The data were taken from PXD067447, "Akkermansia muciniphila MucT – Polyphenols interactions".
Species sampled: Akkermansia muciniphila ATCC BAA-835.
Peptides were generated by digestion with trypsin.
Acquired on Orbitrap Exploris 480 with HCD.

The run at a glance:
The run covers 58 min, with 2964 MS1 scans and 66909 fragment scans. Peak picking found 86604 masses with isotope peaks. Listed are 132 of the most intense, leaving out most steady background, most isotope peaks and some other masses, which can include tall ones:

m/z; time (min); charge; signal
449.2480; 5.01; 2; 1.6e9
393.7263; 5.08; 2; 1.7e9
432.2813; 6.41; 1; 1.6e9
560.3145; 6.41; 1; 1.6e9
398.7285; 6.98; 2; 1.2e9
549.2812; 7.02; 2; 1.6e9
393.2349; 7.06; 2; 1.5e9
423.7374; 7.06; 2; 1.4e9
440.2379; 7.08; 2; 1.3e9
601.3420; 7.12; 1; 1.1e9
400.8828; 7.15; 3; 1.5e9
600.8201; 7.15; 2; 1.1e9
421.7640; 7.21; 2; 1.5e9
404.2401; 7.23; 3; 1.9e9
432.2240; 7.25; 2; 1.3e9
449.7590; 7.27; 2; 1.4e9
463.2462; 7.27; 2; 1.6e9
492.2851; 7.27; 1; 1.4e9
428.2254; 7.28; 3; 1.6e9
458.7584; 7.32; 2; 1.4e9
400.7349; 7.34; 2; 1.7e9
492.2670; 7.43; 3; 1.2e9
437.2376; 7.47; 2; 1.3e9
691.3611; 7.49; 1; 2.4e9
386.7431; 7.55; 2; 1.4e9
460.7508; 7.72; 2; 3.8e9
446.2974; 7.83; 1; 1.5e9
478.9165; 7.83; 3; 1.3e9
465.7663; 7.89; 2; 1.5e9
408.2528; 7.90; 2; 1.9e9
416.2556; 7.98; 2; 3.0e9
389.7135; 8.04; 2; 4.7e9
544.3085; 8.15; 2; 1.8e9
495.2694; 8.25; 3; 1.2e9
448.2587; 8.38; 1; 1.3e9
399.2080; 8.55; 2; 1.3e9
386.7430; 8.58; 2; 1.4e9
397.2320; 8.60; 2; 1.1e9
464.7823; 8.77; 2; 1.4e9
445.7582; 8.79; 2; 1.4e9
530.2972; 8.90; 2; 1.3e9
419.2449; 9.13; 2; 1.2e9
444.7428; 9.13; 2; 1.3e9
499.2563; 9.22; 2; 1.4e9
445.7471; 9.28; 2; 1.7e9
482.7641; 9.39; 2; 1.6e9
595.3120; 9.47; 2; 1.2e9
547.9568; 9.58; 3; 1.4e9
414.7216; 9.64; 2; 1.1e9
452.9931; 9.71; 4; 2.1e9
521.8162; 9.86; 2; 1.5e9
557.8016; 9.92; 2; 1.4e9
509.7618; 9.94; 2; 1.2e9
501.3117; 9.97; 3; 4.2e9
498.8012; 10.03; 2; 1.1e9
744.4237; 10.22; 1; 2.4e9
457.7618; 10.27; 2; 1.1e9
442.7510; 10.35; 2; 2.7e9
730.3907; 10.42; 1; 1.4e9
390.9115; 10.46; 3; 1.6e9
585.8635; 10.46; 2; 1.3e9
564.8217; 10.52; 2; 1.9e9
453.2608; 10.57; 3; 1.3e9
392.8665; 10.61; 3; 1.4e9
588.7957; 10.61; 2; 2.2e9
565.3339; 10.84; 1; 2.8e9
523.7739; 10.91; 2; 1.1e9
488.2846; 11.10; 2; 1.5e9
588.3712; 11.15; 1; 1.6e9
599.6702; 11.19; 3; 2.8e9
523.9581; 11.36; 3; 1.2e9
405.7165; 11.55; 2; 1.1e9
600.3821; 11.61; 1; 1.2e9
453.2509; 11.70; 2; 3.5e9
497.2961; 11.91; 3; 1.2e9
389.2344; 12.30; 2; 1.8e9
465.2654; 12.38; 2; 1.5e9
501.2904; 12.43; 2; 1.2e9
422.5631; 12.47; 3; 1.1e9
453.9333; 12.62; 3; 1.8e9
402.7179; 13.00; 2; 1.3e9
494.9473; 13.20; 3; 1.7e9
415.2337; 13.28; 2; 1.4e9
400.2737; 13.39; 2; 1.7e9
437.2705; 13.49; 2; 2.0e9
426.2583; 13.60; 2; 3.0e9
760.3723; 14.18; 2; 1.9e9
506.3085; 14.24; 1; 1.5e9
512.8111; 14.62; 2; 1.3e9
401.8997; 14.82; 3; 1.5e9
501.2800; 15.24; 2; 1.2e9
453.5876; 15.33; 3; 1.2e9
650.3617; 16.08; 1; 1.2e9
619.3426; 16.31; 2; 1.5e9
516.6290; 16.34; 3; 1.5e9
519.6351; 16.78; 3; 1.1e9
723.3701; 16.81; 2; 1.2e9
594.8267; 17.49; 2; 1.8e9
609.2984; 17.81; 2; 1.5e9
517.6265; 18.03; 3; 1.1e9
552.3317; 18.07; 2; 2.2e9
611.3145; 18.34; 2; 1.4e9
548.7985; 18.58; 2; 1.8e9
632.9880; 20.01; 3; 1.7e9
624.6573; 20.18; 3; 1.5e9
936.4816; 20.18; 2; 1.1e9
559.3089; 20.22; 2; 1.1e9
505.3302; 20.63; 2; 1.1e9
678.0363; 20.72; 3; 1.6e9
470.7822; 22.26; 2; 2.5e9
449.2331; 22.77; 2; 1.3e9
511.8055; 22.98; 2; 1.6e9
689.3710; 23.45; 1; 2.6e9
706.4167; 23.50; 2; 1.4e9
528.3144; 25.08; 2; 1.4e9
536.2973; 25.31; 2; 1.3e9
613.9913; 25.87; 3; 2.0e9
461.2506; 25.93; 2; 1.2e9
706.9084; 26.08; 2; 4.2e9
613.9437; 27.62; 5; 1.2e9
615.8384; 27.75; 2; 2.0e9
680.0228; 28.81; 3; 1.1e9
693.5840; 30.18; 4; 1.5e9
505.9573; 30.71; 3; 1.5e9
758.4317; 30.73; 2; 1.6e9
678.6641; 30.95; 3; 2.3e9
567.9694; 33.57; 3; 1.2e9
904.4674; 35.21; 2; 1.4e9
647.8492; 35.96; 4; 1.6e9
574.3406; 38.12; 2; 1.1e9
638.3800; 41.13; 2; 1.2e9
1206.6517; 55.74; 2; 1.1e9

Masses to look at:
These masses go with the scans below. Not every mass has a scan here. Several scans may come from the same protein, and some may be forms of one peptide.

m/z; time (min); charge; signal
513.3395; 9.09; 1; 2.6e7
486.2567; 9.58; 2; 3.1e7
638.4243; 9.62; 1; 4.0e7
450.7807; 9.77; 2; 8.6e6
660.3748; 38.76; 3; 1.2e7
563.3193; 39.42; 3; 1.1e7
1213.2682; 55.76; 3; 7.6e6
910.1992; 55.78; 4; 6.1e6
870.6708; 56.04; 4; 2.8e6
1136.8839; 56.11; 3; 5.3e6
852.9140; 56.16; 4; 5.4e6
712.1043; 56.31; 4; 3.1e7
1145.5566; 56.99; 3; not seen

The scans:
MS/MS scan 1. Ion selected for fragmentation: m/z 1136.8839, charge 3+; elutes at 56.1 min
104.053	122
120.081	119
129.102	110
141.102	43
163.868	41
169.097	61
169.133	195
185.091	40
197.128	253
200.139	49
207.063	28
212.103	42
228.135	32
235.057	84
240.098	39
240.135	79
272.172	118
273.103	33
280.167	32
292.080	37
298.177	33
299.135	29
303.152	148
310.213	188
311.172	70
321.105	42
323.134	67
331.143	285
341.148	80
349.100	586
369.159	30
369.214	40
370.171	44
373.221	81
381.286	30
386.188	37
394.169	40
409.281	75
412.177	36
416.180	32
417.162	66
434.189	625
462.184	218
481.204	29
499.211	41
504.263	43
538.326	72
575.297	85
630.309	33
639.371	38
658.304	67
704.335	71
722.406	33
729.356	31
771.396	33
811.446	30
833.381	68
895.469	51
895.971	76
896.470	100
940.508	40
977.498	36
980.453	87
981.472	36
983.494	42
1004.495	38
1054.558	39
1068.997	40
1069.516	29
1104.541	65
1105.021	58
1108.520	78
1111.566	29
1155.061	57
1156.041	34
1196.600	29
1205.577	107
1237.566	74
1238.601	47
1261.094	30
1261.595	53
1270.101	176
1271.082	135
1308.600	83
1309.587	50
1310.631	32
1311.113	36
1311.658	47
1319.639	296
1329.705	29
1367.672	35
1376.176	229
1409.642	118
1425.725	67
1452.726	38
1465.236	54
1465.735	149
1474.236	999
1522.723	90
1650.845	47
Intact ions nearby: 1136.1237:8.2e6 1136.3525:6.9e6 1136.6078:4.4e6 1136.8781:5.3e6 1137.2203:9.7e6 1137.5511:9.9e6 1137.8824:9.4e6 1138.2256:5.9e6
Likeliest peptide: MCGGIPVIVETTAENGWKLTAEQFEEAMTPR [99%]
Source protein: Aminotransferase (Amuc_1589, B2ULM2)
Peak labels:
* 104.053 = immonium M
* 120.081 = immonium F
* 169.133 = int. PV-CO
* 197.128 = int. PV
* 207.063 = a2
* 228.135 = int. GGI
* 235.057 = b2
* 272.172 = y2
* 292.080 = b3
* 310.213 = int. IPV
* 321.105 = a4
* 331.143 = int. CGGI
* 349.100 = b4
* 373.221 = y3
* 409.281 = int. PVIV
* 416.180 = int. TAEN
* 434.189 = a5
* 462.184 = b5
* 504.263 = y4
* 538.326 = int. PVIVE
* 575.297 = y5
* 630.309 = a7
* 639.371 = int. PVIVET
* 658.304 = b7
* 704.335 = y6
* 771.396 = b8
* 833.381 = y7
* 980.453 = y8
* 981.472 = b10-H2O
* 1004.495 = y17++
* 1068.997 = y18++
* 1104.541 = y19++
* 1108.520 = y9
* 1155.061 = y20++
* 1205.577 = y21++
* 1237.566 = y10
* 1261.094 = y22-H2O++
* 1261.595 = y22-NH3++
* 1270.101 = y22++
* 1308.600 = y11
* 1310.631 = y23-H2O++
* 1311.113 = y23-NH3++
* 1319.639 = y23++
* 1367.672 = y24-NH3++
* 1376.176 = y24++
* 1409.642 = y12
* 1425.725 = y25++
* 1465.236 = y26-H2O++
* 1465.735 = y26-NH3++
* 1474.236 = y26++
* 1522.723 = y13
* 1650.845 = y14

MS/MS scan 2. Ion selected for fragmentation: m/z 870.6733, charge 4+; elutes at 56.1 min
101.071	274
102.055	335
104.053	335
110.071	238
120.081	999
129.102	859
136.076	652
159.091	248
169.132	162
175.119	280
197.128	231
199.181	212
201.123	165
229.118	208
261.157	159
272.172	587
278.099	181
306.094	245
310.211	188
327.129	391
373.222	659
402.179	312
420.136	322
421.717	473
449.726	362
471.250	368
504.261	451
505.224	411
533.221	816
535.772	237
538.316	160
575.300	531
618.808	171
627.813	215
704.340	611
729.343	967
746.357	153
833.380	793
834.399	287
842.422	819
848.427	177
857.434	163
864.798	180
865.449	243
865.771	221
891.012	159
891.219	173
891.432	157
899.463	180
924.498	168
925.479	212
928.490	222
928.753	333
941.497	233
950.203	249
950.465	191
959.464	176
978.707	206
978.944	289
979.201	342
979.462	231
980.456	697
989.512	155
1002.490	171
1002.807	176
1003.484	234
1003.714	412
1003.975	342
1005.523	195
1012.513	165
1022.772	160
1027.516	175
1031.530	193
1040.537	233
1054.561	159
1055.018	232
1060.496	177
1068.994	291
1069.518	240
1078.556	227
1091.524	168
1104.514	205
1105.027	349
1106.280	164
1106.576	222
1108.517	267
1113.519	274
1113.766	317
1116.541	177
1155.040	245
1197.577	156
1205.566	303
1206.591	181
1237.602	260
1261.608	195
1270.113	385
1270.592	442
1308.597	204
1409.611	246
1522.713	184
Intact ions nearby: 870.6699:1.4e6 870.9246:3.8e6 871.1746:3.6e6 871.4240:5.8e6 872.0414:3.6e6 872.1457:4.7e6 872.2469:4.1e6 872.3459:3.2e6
Relative to scan 1, the neutral mass is about 71.03 Da heavier. Recurring here: scan 1's y9, y11, y12, y13, y18++, y20++, y21++ and y22++. Shifted by that mass: that scan's b2 to 306.094, b4 to 420.136, b5 to 533.221, b7 to 729.343, b8 to 842.422.
Likeliest peptide: MC(+71.04)GGIPVIVETTAENGWKLTAEQFEEAMTPR [70%]
Source protein: Aminotransferase (Amuc_1589, B2ULM2), if the peptide is right
Peak labels:
* 101.071 = immonium Q
* 102.055 = immonium E
* 104.053 = immonium M
* 120.081 = immonium F
* 159.091 = immonium W
* 169.132 = int. PV-CO
* 175.119 = y1
* 197.128 = int. PV
* 201.123 = int. VE-CO
* 229.118 = int. VE
* 272.172 = y2
* 278.099 = a2
* 306.094 = b2
* 310.211 = int. IPV
* 373.222 = y3
* 402.179 = int. C(+71.04)GGI
* 420.136 = b4
* 504.261 = y4
* 505.224 = a5
* 533.221 = b5
* 575.300 = y5
* 704.340 = y6
* 729.343 = b7
* 833.380 = y7
* 842.422 = b8
* 941.497 = b9
* 979.462 = b18++
* 980.456 = y8
* 1027.516 = b19-NH3++
* 1060.496 = y18-NH3++
* 1068.994 = y18++
* 1104.514 = y19++
* 1108.517 = y9
* 1155.040 = y20++
* 1205.566 = y21++
* 1270.113 = y22++
* 1308.597 = y11
* 1409.611 = y12
* 1522.713 = y13

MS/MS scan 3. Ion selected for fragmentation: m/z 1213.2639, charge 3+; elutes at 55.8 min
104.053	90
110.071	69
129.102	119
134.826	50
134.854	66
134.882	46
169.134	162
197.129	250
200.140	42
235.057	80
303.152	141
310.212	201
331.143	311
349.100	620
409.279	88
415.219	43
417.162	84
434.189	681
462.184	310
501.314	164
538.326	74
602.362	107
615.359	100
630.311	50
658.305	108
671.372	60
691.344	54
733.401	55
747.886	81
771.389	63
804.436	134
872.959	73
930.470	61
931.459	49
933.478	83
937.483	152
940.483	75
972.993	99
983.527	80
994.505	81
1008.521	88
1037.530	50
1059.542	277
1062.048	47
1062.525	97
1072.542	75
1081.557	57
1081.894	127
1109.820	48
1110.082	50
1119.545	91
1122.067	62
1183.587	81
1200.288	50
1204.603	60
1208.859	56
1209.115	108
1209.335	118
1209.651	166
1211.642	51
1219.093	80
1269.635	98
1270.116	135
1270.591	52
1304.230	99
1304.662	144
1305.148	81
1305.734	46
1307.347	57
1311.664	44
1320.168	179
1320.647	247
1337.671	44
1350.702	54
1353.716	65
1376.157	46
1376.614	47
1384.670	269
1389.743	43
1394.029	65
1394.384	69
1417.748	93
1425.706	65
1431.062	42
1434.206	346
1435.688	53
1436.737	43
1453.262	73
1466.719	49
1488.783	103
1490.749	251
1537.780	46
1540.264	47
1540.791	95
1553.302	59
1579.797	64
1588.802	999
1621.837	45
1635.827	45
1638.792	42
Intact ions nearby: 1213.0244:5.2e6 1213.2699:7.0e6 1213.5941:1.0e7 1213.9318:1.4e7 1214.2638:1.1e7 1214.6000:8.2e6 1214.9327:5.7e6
Against scan 1, this peptide measures about 229.14 Da heavier. Recurring here: scan 1's b2, b4, b5, b7 and b8. Moved by the same mass: that scan's y2 to 501.314 (y4 here), y3 to 602.362 (y5 here), y4 to 733.401 (y6 here), y5 to 804.436 (y7 here), y6 to 933.478 (y8 here).
Likeliest peptide: MCGGIPVIVETTAENGWKLTAEQFEEAMTPRTK [99%]
Source protein: Aminotransferase (Amuc_1589, B2ULM2)
Peak labels:
* 104.053 = immonium M
* 129.102 = y1-H2O
* 169.134 = int. PV-CO
* 197.129 = int. PV
* 235.057 = b2
* 310.212 = int. IPV
* 331.143 = int. CGGI
* 349.100 = b4
* 409.279 = int. PVIV
* 415.219 = int. LTAE
* 434.189 = a5
* 462.184 = b5
* 501.314 = y4
* 538.326 = int. PVIVE
* 602.362 = y5
* 630.311 = a7
* 658.305 = b7
* 733.401 = y6
* 771.389 = b8
* 804.436 = y7
* 933.478 = y8
* 940.483 = y16++
* 1062.048 = y18++
* 1062.525 = y9
* 1183.587 = y20++
* 1219.093 = y21++
* 1269.635 = y22++
* 1320.168 = y23++
* 1320.647 = y11-NH3
* 1337.671 = y11
* 1376.157 = y24-NH3++
* 1384.670 = y24++
* 1425.706 = y25-NH3++
* 1434.206 = y25++
* 1466.719 = y12
* 1490.749 = y26++
* 1540.264 = y27++
* 1579.797 = y28-H2O++
* 1588.802 = y28++
* 1638.792 = y14

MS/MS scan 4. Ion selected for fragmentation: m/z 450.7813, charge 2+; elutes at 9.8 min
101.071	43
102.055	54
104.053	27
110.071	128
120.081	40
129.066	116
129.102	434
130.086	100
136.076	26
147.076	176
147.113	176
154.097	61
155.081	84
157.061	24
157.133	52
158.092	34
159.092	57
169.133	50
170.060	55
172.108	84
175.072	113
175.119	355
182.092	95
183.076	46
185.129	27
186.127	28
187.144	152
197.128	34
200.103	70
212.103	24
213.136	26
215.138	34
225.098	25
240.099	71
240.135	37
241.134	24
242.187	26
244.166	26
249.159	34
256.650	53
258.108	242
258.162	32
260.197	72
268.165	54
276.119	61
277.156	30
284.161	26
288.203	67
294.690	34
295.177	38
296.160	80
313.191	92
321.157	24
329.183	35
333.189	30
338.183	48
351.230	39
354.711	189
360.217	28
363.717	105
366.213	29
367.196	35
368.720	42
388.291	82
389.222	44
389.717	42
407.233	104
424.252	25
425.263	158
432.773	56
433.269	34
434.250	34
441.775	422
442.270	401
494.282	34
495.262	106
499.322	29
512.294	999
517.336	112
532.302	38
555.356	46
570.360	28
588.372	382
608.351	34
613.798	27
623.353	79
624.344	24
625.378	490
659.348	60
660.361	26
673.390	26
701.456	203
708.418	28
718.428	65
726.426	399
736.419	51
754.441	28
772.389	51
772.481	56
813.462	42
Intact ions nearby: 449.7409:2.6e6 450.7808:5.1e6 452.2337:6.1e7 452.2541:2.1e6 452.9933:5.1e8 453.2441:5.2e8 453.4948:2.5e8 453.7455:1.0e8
Likeliest peptide: QAIAEKLK [99%]
Source protein: Aminotransferase (Amuc_1589, B2ULM2)
Peak labels:
* 101.071 = a1
* 102.055 = immonium E
* 129.102 = y1-H2O
* 130.086 = y1-NH3
* 147.113 = y1
* 172.108 = a2
* 182.092 = b2-H2O
* 183.076 = b2-NH3
* 200.103 = b2
* 242.187 = y2-H2O
* 260.197 = y2
* 294.690 = y5++
* 295.177 = b3-H2O
* 296.160 = b3-NH3
* 313.191 = b3
* 329.183 = int. AEK
* 351.230 = y6++
* 366.213 = b4-H2O
* 367.196 = b4-NH3
* 368.720 = b7-H2O++
* 388.291 = y3
* 441.775 = precursor-H2O++
* 442.270 = precursor-NH3++
* 495.262 = b5-H2O
* 499.322 = y4-H2O
* 517.336 = y4
* 570.360 = y5-H2O
* 588.372 = y5
* 623.353 = b6-H2O
* 701.456 = y6
* 754.441 = b7

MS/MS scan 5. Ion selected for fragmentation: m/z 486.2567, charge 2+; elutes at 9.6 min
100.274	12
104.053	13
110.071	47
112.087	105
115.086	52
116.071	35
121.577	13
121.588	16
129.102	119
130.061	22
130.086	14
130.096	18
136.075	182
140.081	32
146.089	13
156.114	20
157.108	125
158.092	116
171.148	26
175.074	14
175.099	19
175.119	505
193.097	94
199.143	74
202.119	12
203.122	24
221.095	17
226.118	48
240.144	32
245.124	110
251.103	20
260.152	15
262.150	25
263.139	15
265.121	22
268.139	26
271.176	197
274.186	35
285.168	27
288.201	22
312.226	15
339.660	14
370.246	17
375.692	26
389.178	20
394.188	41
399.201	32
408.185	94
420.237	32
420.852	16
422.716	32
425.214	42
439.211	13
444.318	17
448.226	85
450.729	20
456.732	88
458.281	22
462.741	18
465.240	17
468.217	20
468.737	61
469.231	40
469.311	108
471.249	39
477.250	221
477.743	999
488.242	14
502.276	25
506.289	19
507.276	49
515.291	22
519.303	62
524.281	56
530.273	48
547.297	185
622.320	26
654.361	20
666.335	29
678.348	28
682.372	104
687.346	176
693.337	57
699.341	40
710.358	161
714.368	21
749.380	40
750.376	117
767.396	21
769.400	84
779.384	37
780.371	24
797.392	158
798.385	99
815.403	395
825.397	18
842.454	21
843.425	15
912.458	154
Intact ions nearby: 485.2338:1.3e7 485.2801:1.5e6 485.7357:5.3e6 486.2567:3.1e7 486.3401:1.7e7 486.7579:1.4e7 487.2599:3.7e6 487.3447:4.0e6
Likeliest peptide: RQYVYSR [99%]
Source protein: Aminotransferase (Amuc_1589, B2ULM2)
Peak labels:
* 112.087 = immonium R-NH3
* 136.075 = immonium Y
* 157.108 = y1-H2O
* 158.092 = y1-NH3
* 175.119 = y1
* 245.124 = y2-NH3
* 251.103 = int. YS
* 262.150 = y2
* 263.139 = int. YV
* 268.139 = b2-NH3
* 285.168 = b2
* 399.201 = b6++
* 408.185 = y3-NH3
* 420.237 = a3
* 425.214 = y3
* 448.226 = b3
* 477.250 = precursor-H2O++
* 477.743 = precursor-NH3++
* 519.303 = a4
* 524.281 = y4
* 530.273 = b4-NH3
* 547.297 = b4
* 687.346 = y5
* 693.337 = b5-NH3
* 710.358 = b5
* 769.400 = a6
* 779.384 = b6-H2O
* 780.371 = b6-NH3
* 797.392 = b6
* 798.385 = y6-NH3
* 815.403 = y6

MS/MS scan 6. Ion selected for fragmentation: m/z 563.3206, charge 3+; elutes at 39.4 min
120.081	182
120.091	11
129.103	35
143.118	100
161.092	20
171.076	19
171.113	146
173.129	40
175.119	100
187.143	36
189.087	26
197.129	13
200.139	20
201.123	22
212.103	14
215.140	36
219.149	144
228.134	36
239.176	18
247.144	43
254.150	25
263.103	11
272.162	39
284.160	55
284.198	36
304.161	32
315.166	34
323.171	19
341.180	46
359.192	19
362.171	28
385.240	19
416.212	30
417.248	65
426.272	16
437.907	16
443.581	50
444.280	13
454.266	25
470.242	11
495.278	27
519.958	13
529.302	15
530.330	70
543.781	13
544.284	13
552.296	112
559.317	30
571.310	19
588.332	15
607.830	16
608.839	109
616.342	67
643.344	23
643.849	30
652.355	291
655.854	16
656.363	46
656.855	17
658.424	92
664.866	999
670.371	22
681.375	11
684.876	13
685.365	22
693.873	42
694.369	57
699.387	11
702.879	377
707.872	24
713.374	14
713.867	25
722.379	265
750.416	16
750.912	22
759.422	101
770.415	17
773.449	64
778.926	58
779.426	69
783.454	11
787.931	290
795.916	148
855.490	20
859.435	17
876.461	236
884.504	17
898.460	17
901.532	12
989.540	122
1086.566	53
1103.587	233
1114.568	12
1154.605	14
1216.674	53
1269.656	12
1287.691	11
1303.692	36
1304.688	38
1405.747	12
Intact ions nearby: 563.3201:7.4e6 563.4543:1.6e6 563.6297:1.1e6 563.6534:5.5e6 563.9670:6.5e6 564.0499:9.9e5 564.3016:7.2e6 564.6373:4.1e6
Likeliest peptide: LGLTSLNLCDKLLER [99%]
Source protein: Aminotransferase (Amuc_1589, B2ULM2)
Peak labels:
* 143.118 = a2
* 161.092 = int. TS-CO
* 171.076 = int. TS-H2O
* 171.113 = b2
* 173.129 = int. SL-CO
* 175.119 = y1
* 187.143 = int. LT-CO
* 189.087 = int. TS
* 197.129 = int. LT-H2O
* 200.139 = int. LN-CO
* 201.123 = int. SL
* 215.140 = int. LT
* 228.134 = int. LN
* 254.150 = int. GLT-H2O
* 272.162 = int. GLT
* 284.198 = b3
* 304.161 = y2
* 315.166 = int. SLN
* 359.192 = int. GLTS
* 385.240 = b4
* 416.212 = int. TSLN
* 417.248 = y3
* 454.266 = b5-H2O
* 495.278 = y8++
* 530.330 = y4
* 543.781 = y9-NH3++
* 544.284 = y9-NH3++ isotope
* 552.296 = y9++
* 608.839 = y10++
* 643.344 = y11-H2O++
* 643.849 = y11-H2O++ isotope
* 652.355 = y11++
* 658.424 = y5
* 693.873 = y12-H2O++
* 694.369 = y12-NH3++
* 702.879 = y12++
* 750.416 = y13-H2O++
* 750.912 = y13-NH3++
* 759.422 = y13++
* 773.449 = y6
* 778.926 = y14-H2O++
* 779.426 = y14-NH3++
* 787.931 = y14++
* 859.435 = y7-NH3
* 876.461 = y7
* 989.540 = y8
* 1086.566 = y9-NH3
* 1103.587 = y9
* 1216.674 = y10
* 1303.692 = y11
* 1304.688 = y11 isotope

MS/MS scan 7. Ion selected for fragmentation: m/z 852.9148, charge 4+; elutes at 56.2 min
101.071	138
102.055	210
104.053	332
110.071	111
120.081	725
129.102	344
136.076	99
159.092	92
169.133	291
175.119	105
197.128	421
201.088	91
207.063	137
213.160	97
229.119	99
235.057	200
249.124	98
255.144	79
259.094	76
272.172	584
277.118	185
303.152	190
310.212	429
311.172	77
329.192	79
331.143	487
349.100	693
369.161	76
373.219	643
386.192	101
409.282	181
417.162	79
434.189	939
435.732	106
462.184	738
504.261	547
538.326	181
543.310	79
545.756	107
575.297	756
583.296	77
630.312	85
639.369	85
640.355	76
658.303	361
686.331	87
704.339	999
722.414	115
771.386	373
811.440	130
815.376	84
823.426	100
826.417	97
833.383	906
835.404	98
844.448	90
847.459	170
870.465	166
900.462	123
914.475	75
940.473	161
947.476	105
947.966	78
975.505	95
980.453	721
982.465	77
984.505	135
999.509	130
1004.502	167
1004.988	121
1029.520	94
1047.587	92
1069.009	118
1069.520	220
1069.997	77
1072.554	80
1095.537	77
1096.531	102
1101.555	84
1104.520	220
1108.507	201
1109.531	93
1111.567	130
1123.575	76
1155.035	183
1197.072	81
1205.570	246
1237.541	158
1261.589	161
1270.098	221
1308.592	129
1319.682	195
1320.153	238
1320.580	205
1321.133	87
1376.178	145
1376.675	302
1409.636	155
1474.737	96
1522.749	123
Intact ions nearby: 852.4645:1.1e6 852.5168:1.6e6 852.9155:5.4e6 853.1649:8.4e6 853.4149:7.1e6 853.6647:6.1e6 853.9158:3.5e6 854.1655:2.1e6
Same neutral mass as scan 1, at another charge and at about the same time. Shared peaks include scan 1's y10, y11, y12, y18++, y19++, y21++, y22++ and y24++.
Likeliest peptide: MCGGIPVIVETTAENGWKLTAEQFEEAMTPR [99%]
Source protein: Aminotransferase (Amuc_1589, B2ULM2)
Peak labels:
* 101.071 = immonium Q
* 102.055 = immonium E
* 104.053 = immonium M
* 120.081 = immonium F
* 159.092 = immonium W
* 169.133 = int. PV-CO
* 175.119 = y1
* 197.128 = int. PV
* 201.088 = int. AE
* 207.063 = a2
* 213.160 = int. VI
* 229.119 = int. VE
* 235.057 = b2
* 249.124 = int. FE-CO
* 255.144 = y2-NH3
* 259.094 = int. EE
* 272.172 = y2
* 277.118 = int. FE
* 310.212 = int. IPV
* 331.143 = int. CGGI
* 349.100 = b4
* 373.219 = y3
* 409.282 = int. PVIV
* 434.189 = a5
* 462.184 = b5
* 504.261 = y4
* 538.326 = int. PVIVE
* 545.756 = y9-H2O++
* 575.297 = y5
* 630.312 = a7
* 639.369 = int. PVIVET
* 658.303 = b7
* 686.331 = y6-H2O
* 704.339 = y6
* 771.386 = b8
* 815.376 = y7-H2O
* 833.383 = y7
* 870.465 = b9
* 947.476 = y16++
* 980.453 = y8
* 999.509 = b10
* 1069.009 = y18++
* 1069.520 = y18++ isotope
* 1104.520 = y19++
* 1108.507 = y9
* 1155.035 = y20++
* 1197.072 = y21-NH3++
* 1205.570 = y21++
* 1237.541 = y10
* 1261.589 = y22-NH3++
* 1270.098 = y22++
* 1308.592 = y11
* 1376.178 = y24++
* 1376.675 = y24++ isotope
* 1409.636 = y12

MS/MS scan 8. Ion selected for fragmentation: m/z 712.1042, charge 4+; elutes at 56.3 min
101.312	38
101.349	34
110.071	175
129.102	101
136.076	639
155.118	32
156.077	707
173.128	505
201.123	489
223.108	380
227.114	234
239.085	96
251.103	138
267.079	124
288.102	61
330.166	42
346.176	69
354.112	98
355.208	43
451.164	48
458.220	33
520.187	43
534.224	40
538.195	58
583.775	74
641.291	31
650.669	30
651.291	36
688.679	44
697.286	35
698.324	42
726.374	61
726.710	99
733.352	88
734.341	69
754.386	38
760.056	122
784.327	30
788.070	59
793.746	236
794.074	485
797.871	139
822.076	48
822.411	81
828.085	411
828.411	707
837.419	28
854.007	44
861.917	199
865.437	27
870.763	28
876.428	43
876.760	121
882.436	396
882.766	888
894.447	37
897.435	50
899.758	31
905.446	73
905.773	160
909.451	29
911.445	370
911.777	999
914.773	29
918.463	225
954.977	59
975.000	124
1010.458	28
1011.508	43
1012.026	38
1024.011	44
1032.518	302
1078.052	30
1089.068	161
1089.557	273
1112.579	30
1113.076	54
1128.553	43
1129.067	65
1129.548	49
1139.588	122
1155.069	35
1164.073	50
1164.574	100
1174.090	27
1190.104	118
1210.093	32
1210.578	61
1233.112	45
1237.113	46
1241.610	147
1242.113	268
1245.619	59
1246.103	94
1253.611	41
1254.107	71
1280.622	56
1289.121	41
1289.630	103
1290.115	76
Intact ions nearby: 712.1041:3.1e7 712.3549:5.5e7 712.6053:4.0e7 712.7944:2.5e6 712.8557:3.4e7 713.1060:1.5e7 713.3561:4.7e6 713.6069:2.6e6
Likeliest peptide: ISYCTTLDILKEALDRFEEFCKAH [99%]
Source protein: Aminotransferase (Amuc_1589, B2ULM2)
Peak labels:
* 110.071 = immonium H
* 136.076 = immonium Y
* 156.077 = y1
* 173.128 = a2
* 201.123 = b2
* 223.108 = int. SY-CO
* 227.114 = y2
* 239.085 = int. YC-CO
* 251.103 = int. SY
* 267.079 = int. YC
* 330.166 = int. TLD
* 346.176 = b3-H2O
* 354.112 = int. SYC
* 355.208 = y3
* 458.220 = y4
* 583.775 = y9++
* 641.291 = y10++
* 651.291 = b6-H2O
* 688.679 = y17+++
* 726.374 = b13++
* 733.352 = y12++
* 734.341 = y6
* 760.056 = y19+++
* 793.746 = y20+++
* 794.074 = y20+++ isotope
* 797.871 = y13++
* 828.085 = y21+++
* 861.917 = y14++
* 882.436 = y22+++
* 882.766 = y22+++ isotope
* 897.435 = b23+++
* 909.451 = y15-H2O++
* 911.445 = y23+++
* 911.777 = y23+++ isotope
* 918.463 = y15++
* 975.000 = y16++
* 1010.458 = y8
* 1024.011 = y17-NH3++
* 1032.518 = y17++
* 1089.068 = y18++
* 1139.588 = y19++
* 1190.104 = y20++
* 1233.112 = y21-NH3++
* 1237.113 = b21-H2O++
* 1241.610 = y21++
* 1242.113 = y21++ isotope
* 1246.103 = b21++

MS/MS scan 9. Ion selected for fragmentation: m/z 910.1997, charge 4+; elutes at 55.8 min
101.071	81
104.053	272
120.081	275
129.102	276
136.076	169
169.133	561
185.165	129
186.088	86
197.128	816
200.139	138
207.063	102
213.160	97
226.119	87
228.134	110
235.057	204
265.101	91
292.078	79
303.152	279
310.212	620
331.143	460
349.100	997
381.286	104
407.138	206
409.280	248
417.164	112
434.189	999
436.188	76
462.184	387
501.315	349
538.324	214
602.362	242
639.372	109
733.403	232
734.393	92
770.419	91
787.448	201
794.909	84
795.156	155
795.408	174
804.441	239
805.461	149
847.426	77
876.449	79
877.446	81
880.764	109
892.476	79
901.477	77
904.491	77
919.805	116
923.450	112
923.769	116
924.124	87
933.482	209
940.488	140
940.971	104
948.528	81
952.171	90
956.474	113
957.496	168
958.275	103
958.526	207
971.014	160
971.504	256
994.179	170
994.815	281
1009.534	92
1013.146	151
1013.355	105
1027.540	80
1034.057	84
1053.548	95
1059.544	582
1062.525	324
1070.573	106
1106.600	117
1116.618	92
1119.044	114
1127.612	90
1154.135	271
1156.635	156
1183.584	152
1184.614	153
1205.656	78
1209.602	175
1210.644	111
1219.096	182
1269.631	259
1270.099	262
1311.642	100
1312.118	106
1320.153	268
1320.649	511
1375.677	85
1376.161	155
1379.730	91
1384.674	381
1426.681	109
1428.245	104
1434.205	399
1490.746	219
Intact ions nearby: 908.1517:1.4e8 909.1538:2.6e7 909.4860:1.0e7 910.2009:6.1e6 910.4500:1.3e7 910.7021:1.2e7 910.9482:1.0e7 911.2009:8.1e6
Same neutral mass as scan 3, in a different charge state and at about the same time. Shared peaks include scan 3's y16++, y20++, y21++, y22++, y23++, y24++, y25++ and y26++.
Likeliest peptide: MCGGIPVIVETTAENGWKLTAEQFEEAMTPRTK [99%]
Source protein: Aminotransferase (Amuc_1589, B2ULM2)
Peak labels:
* 101.071 = immonium Q
* 104.053 = immonium M
* 120.081 = immonium F
* 129.102 = y1-H2O
* 169.133 = int. PV-CO
* 185.165 = int. VI-CO
* 197.128 = int. PV
* 207.063 = a2
* 213.160 = int. VI
* 228.134 = int. GGI
* 235.057 = b2
* 292.078 = b3
* 310.212 = int. IPV
* 331.143 = int. CGGI
* 349.100 = b4
* 409.280 = int. PVIV
* 434.189 = a5
* 462.184 = b5
* 501.315 = y4
* 538.324 = int. PVIVE
* 602.362 = y5
* 639.372 = int. PVIVET
* 733.403 = y6
* 804.441 = y7
* 876.449 = y15++
* 877.446 = y32++++
* 923.450 = y24+++
* 933.482 = y8
* 940.488 = y16++
* 956.474 = y25+++
* 994.179 = y26+++
* 1059.544 = y28+++
* 1062.525 = y9
* 1119.044 = y19++
* 1183.584 = y20++
* 1209.602 = y10
* 1219.096 = y21++
* 1269.631 = y22++
* 1311.642 = y23-NH3++
* 1320.153 = y23++
* 1320.649 = y11-NH3
* 1375.677 = y24-H2O++
* 1376.161 = y24-NH3++
* 1384.674 = y24++
* 1434.205 = y25++
* 1490.746 = y26++

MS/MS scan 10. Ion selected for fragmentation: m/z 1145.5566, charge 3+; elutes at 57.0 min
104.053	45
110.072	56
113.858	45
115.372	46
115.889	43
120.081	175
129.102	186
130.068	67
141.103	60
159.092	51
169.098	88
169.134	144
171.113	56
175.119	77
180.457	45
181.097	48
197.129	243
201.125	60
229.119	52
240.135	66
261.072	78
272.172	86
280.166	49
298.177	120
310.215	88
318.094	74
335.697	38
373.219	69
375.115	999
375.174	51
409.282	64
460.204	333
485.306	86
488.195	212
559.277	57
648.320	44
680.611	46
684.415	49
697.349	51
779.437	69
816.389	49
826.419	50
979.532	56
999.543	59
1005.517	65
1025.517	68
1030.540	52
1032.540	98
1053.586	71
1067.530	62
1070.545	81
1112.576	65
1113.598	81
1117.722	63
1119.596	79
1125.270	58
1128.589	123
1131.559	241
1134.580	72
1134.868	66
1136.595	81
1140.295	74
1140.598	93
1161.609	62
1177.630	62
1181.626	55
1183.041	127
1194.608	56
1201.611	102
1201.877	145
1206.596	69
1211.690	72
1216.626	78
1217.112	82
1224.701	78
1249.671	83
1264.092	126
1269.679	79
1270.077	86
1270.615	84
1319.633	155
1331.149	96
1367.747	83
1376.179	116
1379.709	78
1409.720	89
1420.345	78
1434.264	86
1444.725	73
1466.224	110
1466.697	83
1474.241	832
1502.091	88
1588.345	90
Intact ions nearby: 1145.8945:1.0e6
Likeliest peptide: (+26.02)-MCGGIPVIVETTAENGWKLTAEQFEEAMTPR [40%]
Source protein: Aminotransferase (Amuc_1589, B2ULM2), if the peptide is right
Peak labels:
* 104.053 = immonium M
* 120.081 = immonium F
* 130.068 = a1
* 159.092 = immonium W
* 175.119 = y1
* 261.072 = b2
* 272.172 = y2
* 310.215 = int. IPV
* 318.094 = b3
* 373.219 = y3
* 375.115 = b4
* 409.282 = int. PVIV
* 460.204 = a5
* 488.195 = b5
* 1025.517 = b10
* 1270.077 = y22++
* 1319.633 = y23++
* 1376.179 = y24++
* 1466.224 = b27++
* 1474.241 = y26++

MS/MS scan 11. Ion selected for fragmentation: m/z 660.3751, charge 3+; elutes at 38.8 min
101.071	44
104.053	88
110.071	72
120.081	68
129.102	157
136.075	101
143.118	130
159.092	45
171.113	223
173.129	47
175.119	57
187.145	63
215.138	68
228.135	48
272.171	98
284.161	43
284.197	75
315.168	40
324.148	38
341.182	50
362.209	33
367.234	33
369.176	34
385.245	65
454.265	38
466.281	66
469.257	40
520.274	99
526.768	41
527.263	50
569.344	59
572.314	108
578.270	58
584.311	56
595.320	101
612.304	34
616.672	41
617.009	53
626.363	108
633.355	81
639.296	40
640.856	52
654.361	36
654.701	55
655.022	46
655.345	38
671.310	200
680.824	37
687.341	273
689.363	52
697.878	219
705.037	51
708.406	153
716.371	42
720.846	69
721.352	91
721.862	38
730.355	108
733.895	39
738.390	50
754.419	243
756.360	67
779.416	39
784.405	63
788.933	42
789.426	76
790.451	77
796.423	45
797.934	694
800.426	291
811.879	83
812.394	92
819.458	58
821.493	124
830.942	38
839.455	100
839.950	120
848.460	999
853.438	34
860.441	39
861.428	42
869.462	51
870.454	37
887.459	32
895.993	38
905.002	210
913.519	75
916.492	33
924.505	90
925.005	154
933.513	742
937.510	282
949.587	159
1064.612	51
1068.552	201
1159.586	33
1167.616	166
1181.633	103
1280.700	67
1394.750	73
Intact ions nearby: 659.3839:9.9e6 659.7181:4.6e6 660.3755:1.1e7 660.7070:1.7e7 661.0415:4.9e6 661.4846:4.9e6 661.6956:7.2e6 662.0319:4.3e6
Against scan 6, the neutral mass is about 291.16 Da heavier. The peaks in common include that scan's b2, b3 and b4. Shifted by that mass: that scan's y1 to 466.281 (y3 here), y2 to 595.320 (y4 here), y3 to 708.406 (y5 here), y4 to 821.493 (y6 here), y5 to 949.587 (y7 here).
Likeliest peptide: LGLTSLNLCDKLLERYK [99%]
Source protein: Aminotransferase (Amuc_1589, B2ULM2)
Peak labels:
* 129.102 = y1-H2O
* 136.075 = immonium Y
* 143.118 = a2
* 171.113 = b2
* 187.145 = int. LT-CO
* 215.138 = int. LT
* 228.135 = int. LN
* 284.197 = b3
* 315.168 = int. SLN
* 367.234 = b4-H2O
* 385.245 = b4
* 454.265 = b5-H2O
* 466.281 = y3
* 584.311 = y9++
* 595.320 = y4
* 640.856 = y10++
* 654.701 = precursor-NH3+++
* 689.363 = y11-NH3++
* 697.878 = y11++
* 708.406 = y5
* 754.419 = y12++
* 788.933 = y13-H2O++
* 789.426 = y13-NH3++
* 797.934 = y13++
* 821.493 = y6
* 839.455 = y14-H2O++
* 839.950 = y14-NH3++
* 848.460 = y14++
* 895.993 = y15-H2O++
* 905.002 = y15++
* 924.505 = y16-H2O++
* 925.005 = y16-NH3++
* 933.513 = y16++
* 949.587 = y7
* 1064.612 = y8
* 1167.616 = y9
* 1280.700 = y10
* 1394.750 = y11
Probably co-isolated: RGIEIGPVDMLIDSNVPR, charge 3, m/z 661.03; its peaks: y1 175.119, y2 272.171, b5 569.344, y5 572.314, b6 626.363, y6 687.341, y7 800.426, b9 937.510, b10 1068.552, y10 1159.586, b11 1181.633

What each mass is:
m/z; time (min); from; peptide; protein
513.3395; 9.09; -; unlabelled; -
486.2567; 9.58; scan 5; RQYVYSR; Aminotransferase (B2ULM2)
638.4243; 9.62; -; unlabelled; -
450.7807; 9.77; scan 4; QAIAEKLK; Aminotransferase (B2ULM2)
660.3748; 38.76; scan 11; LGLTSLNLCDKLLERYK; Aminotransferase (B2ULM2)
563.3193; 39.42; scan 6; LGLTSLNLCDKLLER; Aminotransferase (B2ULM2)
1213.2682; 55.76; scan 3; MCGGIPVIVETTAENGWKLTAEQFEEAMTPRTK; Aminotransferase (B2ULM2)
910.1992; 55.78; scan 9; MCGGIPVIVETTAENGWKLTAEQFEEAMTPRTK; Aminotransferase (B2ULM2)
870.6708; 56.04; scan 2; MC(+71.04)GGIPVIVETTAENGWKLTAEQFEEAMTPR (uncertain); Aminotransferase (B2ULM2), if the peptide is right
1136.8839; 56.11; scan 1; MCGGIPVIVETTAENGWKLTAEQFEEAMTPR; Aminotransferase (B2ULM2)
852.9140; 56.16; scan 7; MCGGIPVIVETTAENGWKLTAEQFEEAMTPR; Aminotransferase (B2ULM2)
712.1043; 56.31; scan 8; ISYCTTLDILKEALDRFEEFCKAH; Aminotransferase (B2ULM2)
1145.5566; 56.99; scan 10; (+26.02)-MCGGIPVIVETTAENGWKLTAEQFEEAMTPR (only a guess); Aminotransferase (B2ULM2), if the peptide is right

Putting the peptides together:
- Scans 1, 3, 4, 5, 6, 7, 8, 9 and 11: 7 peptides of Aminotransferase (Amuc_1589, B2ULM2). These scans cover residues 75-82, 134-166, 301-307, 332-348 and 365-388 of its 388 residues. Scans 2 and 10 may belong here too.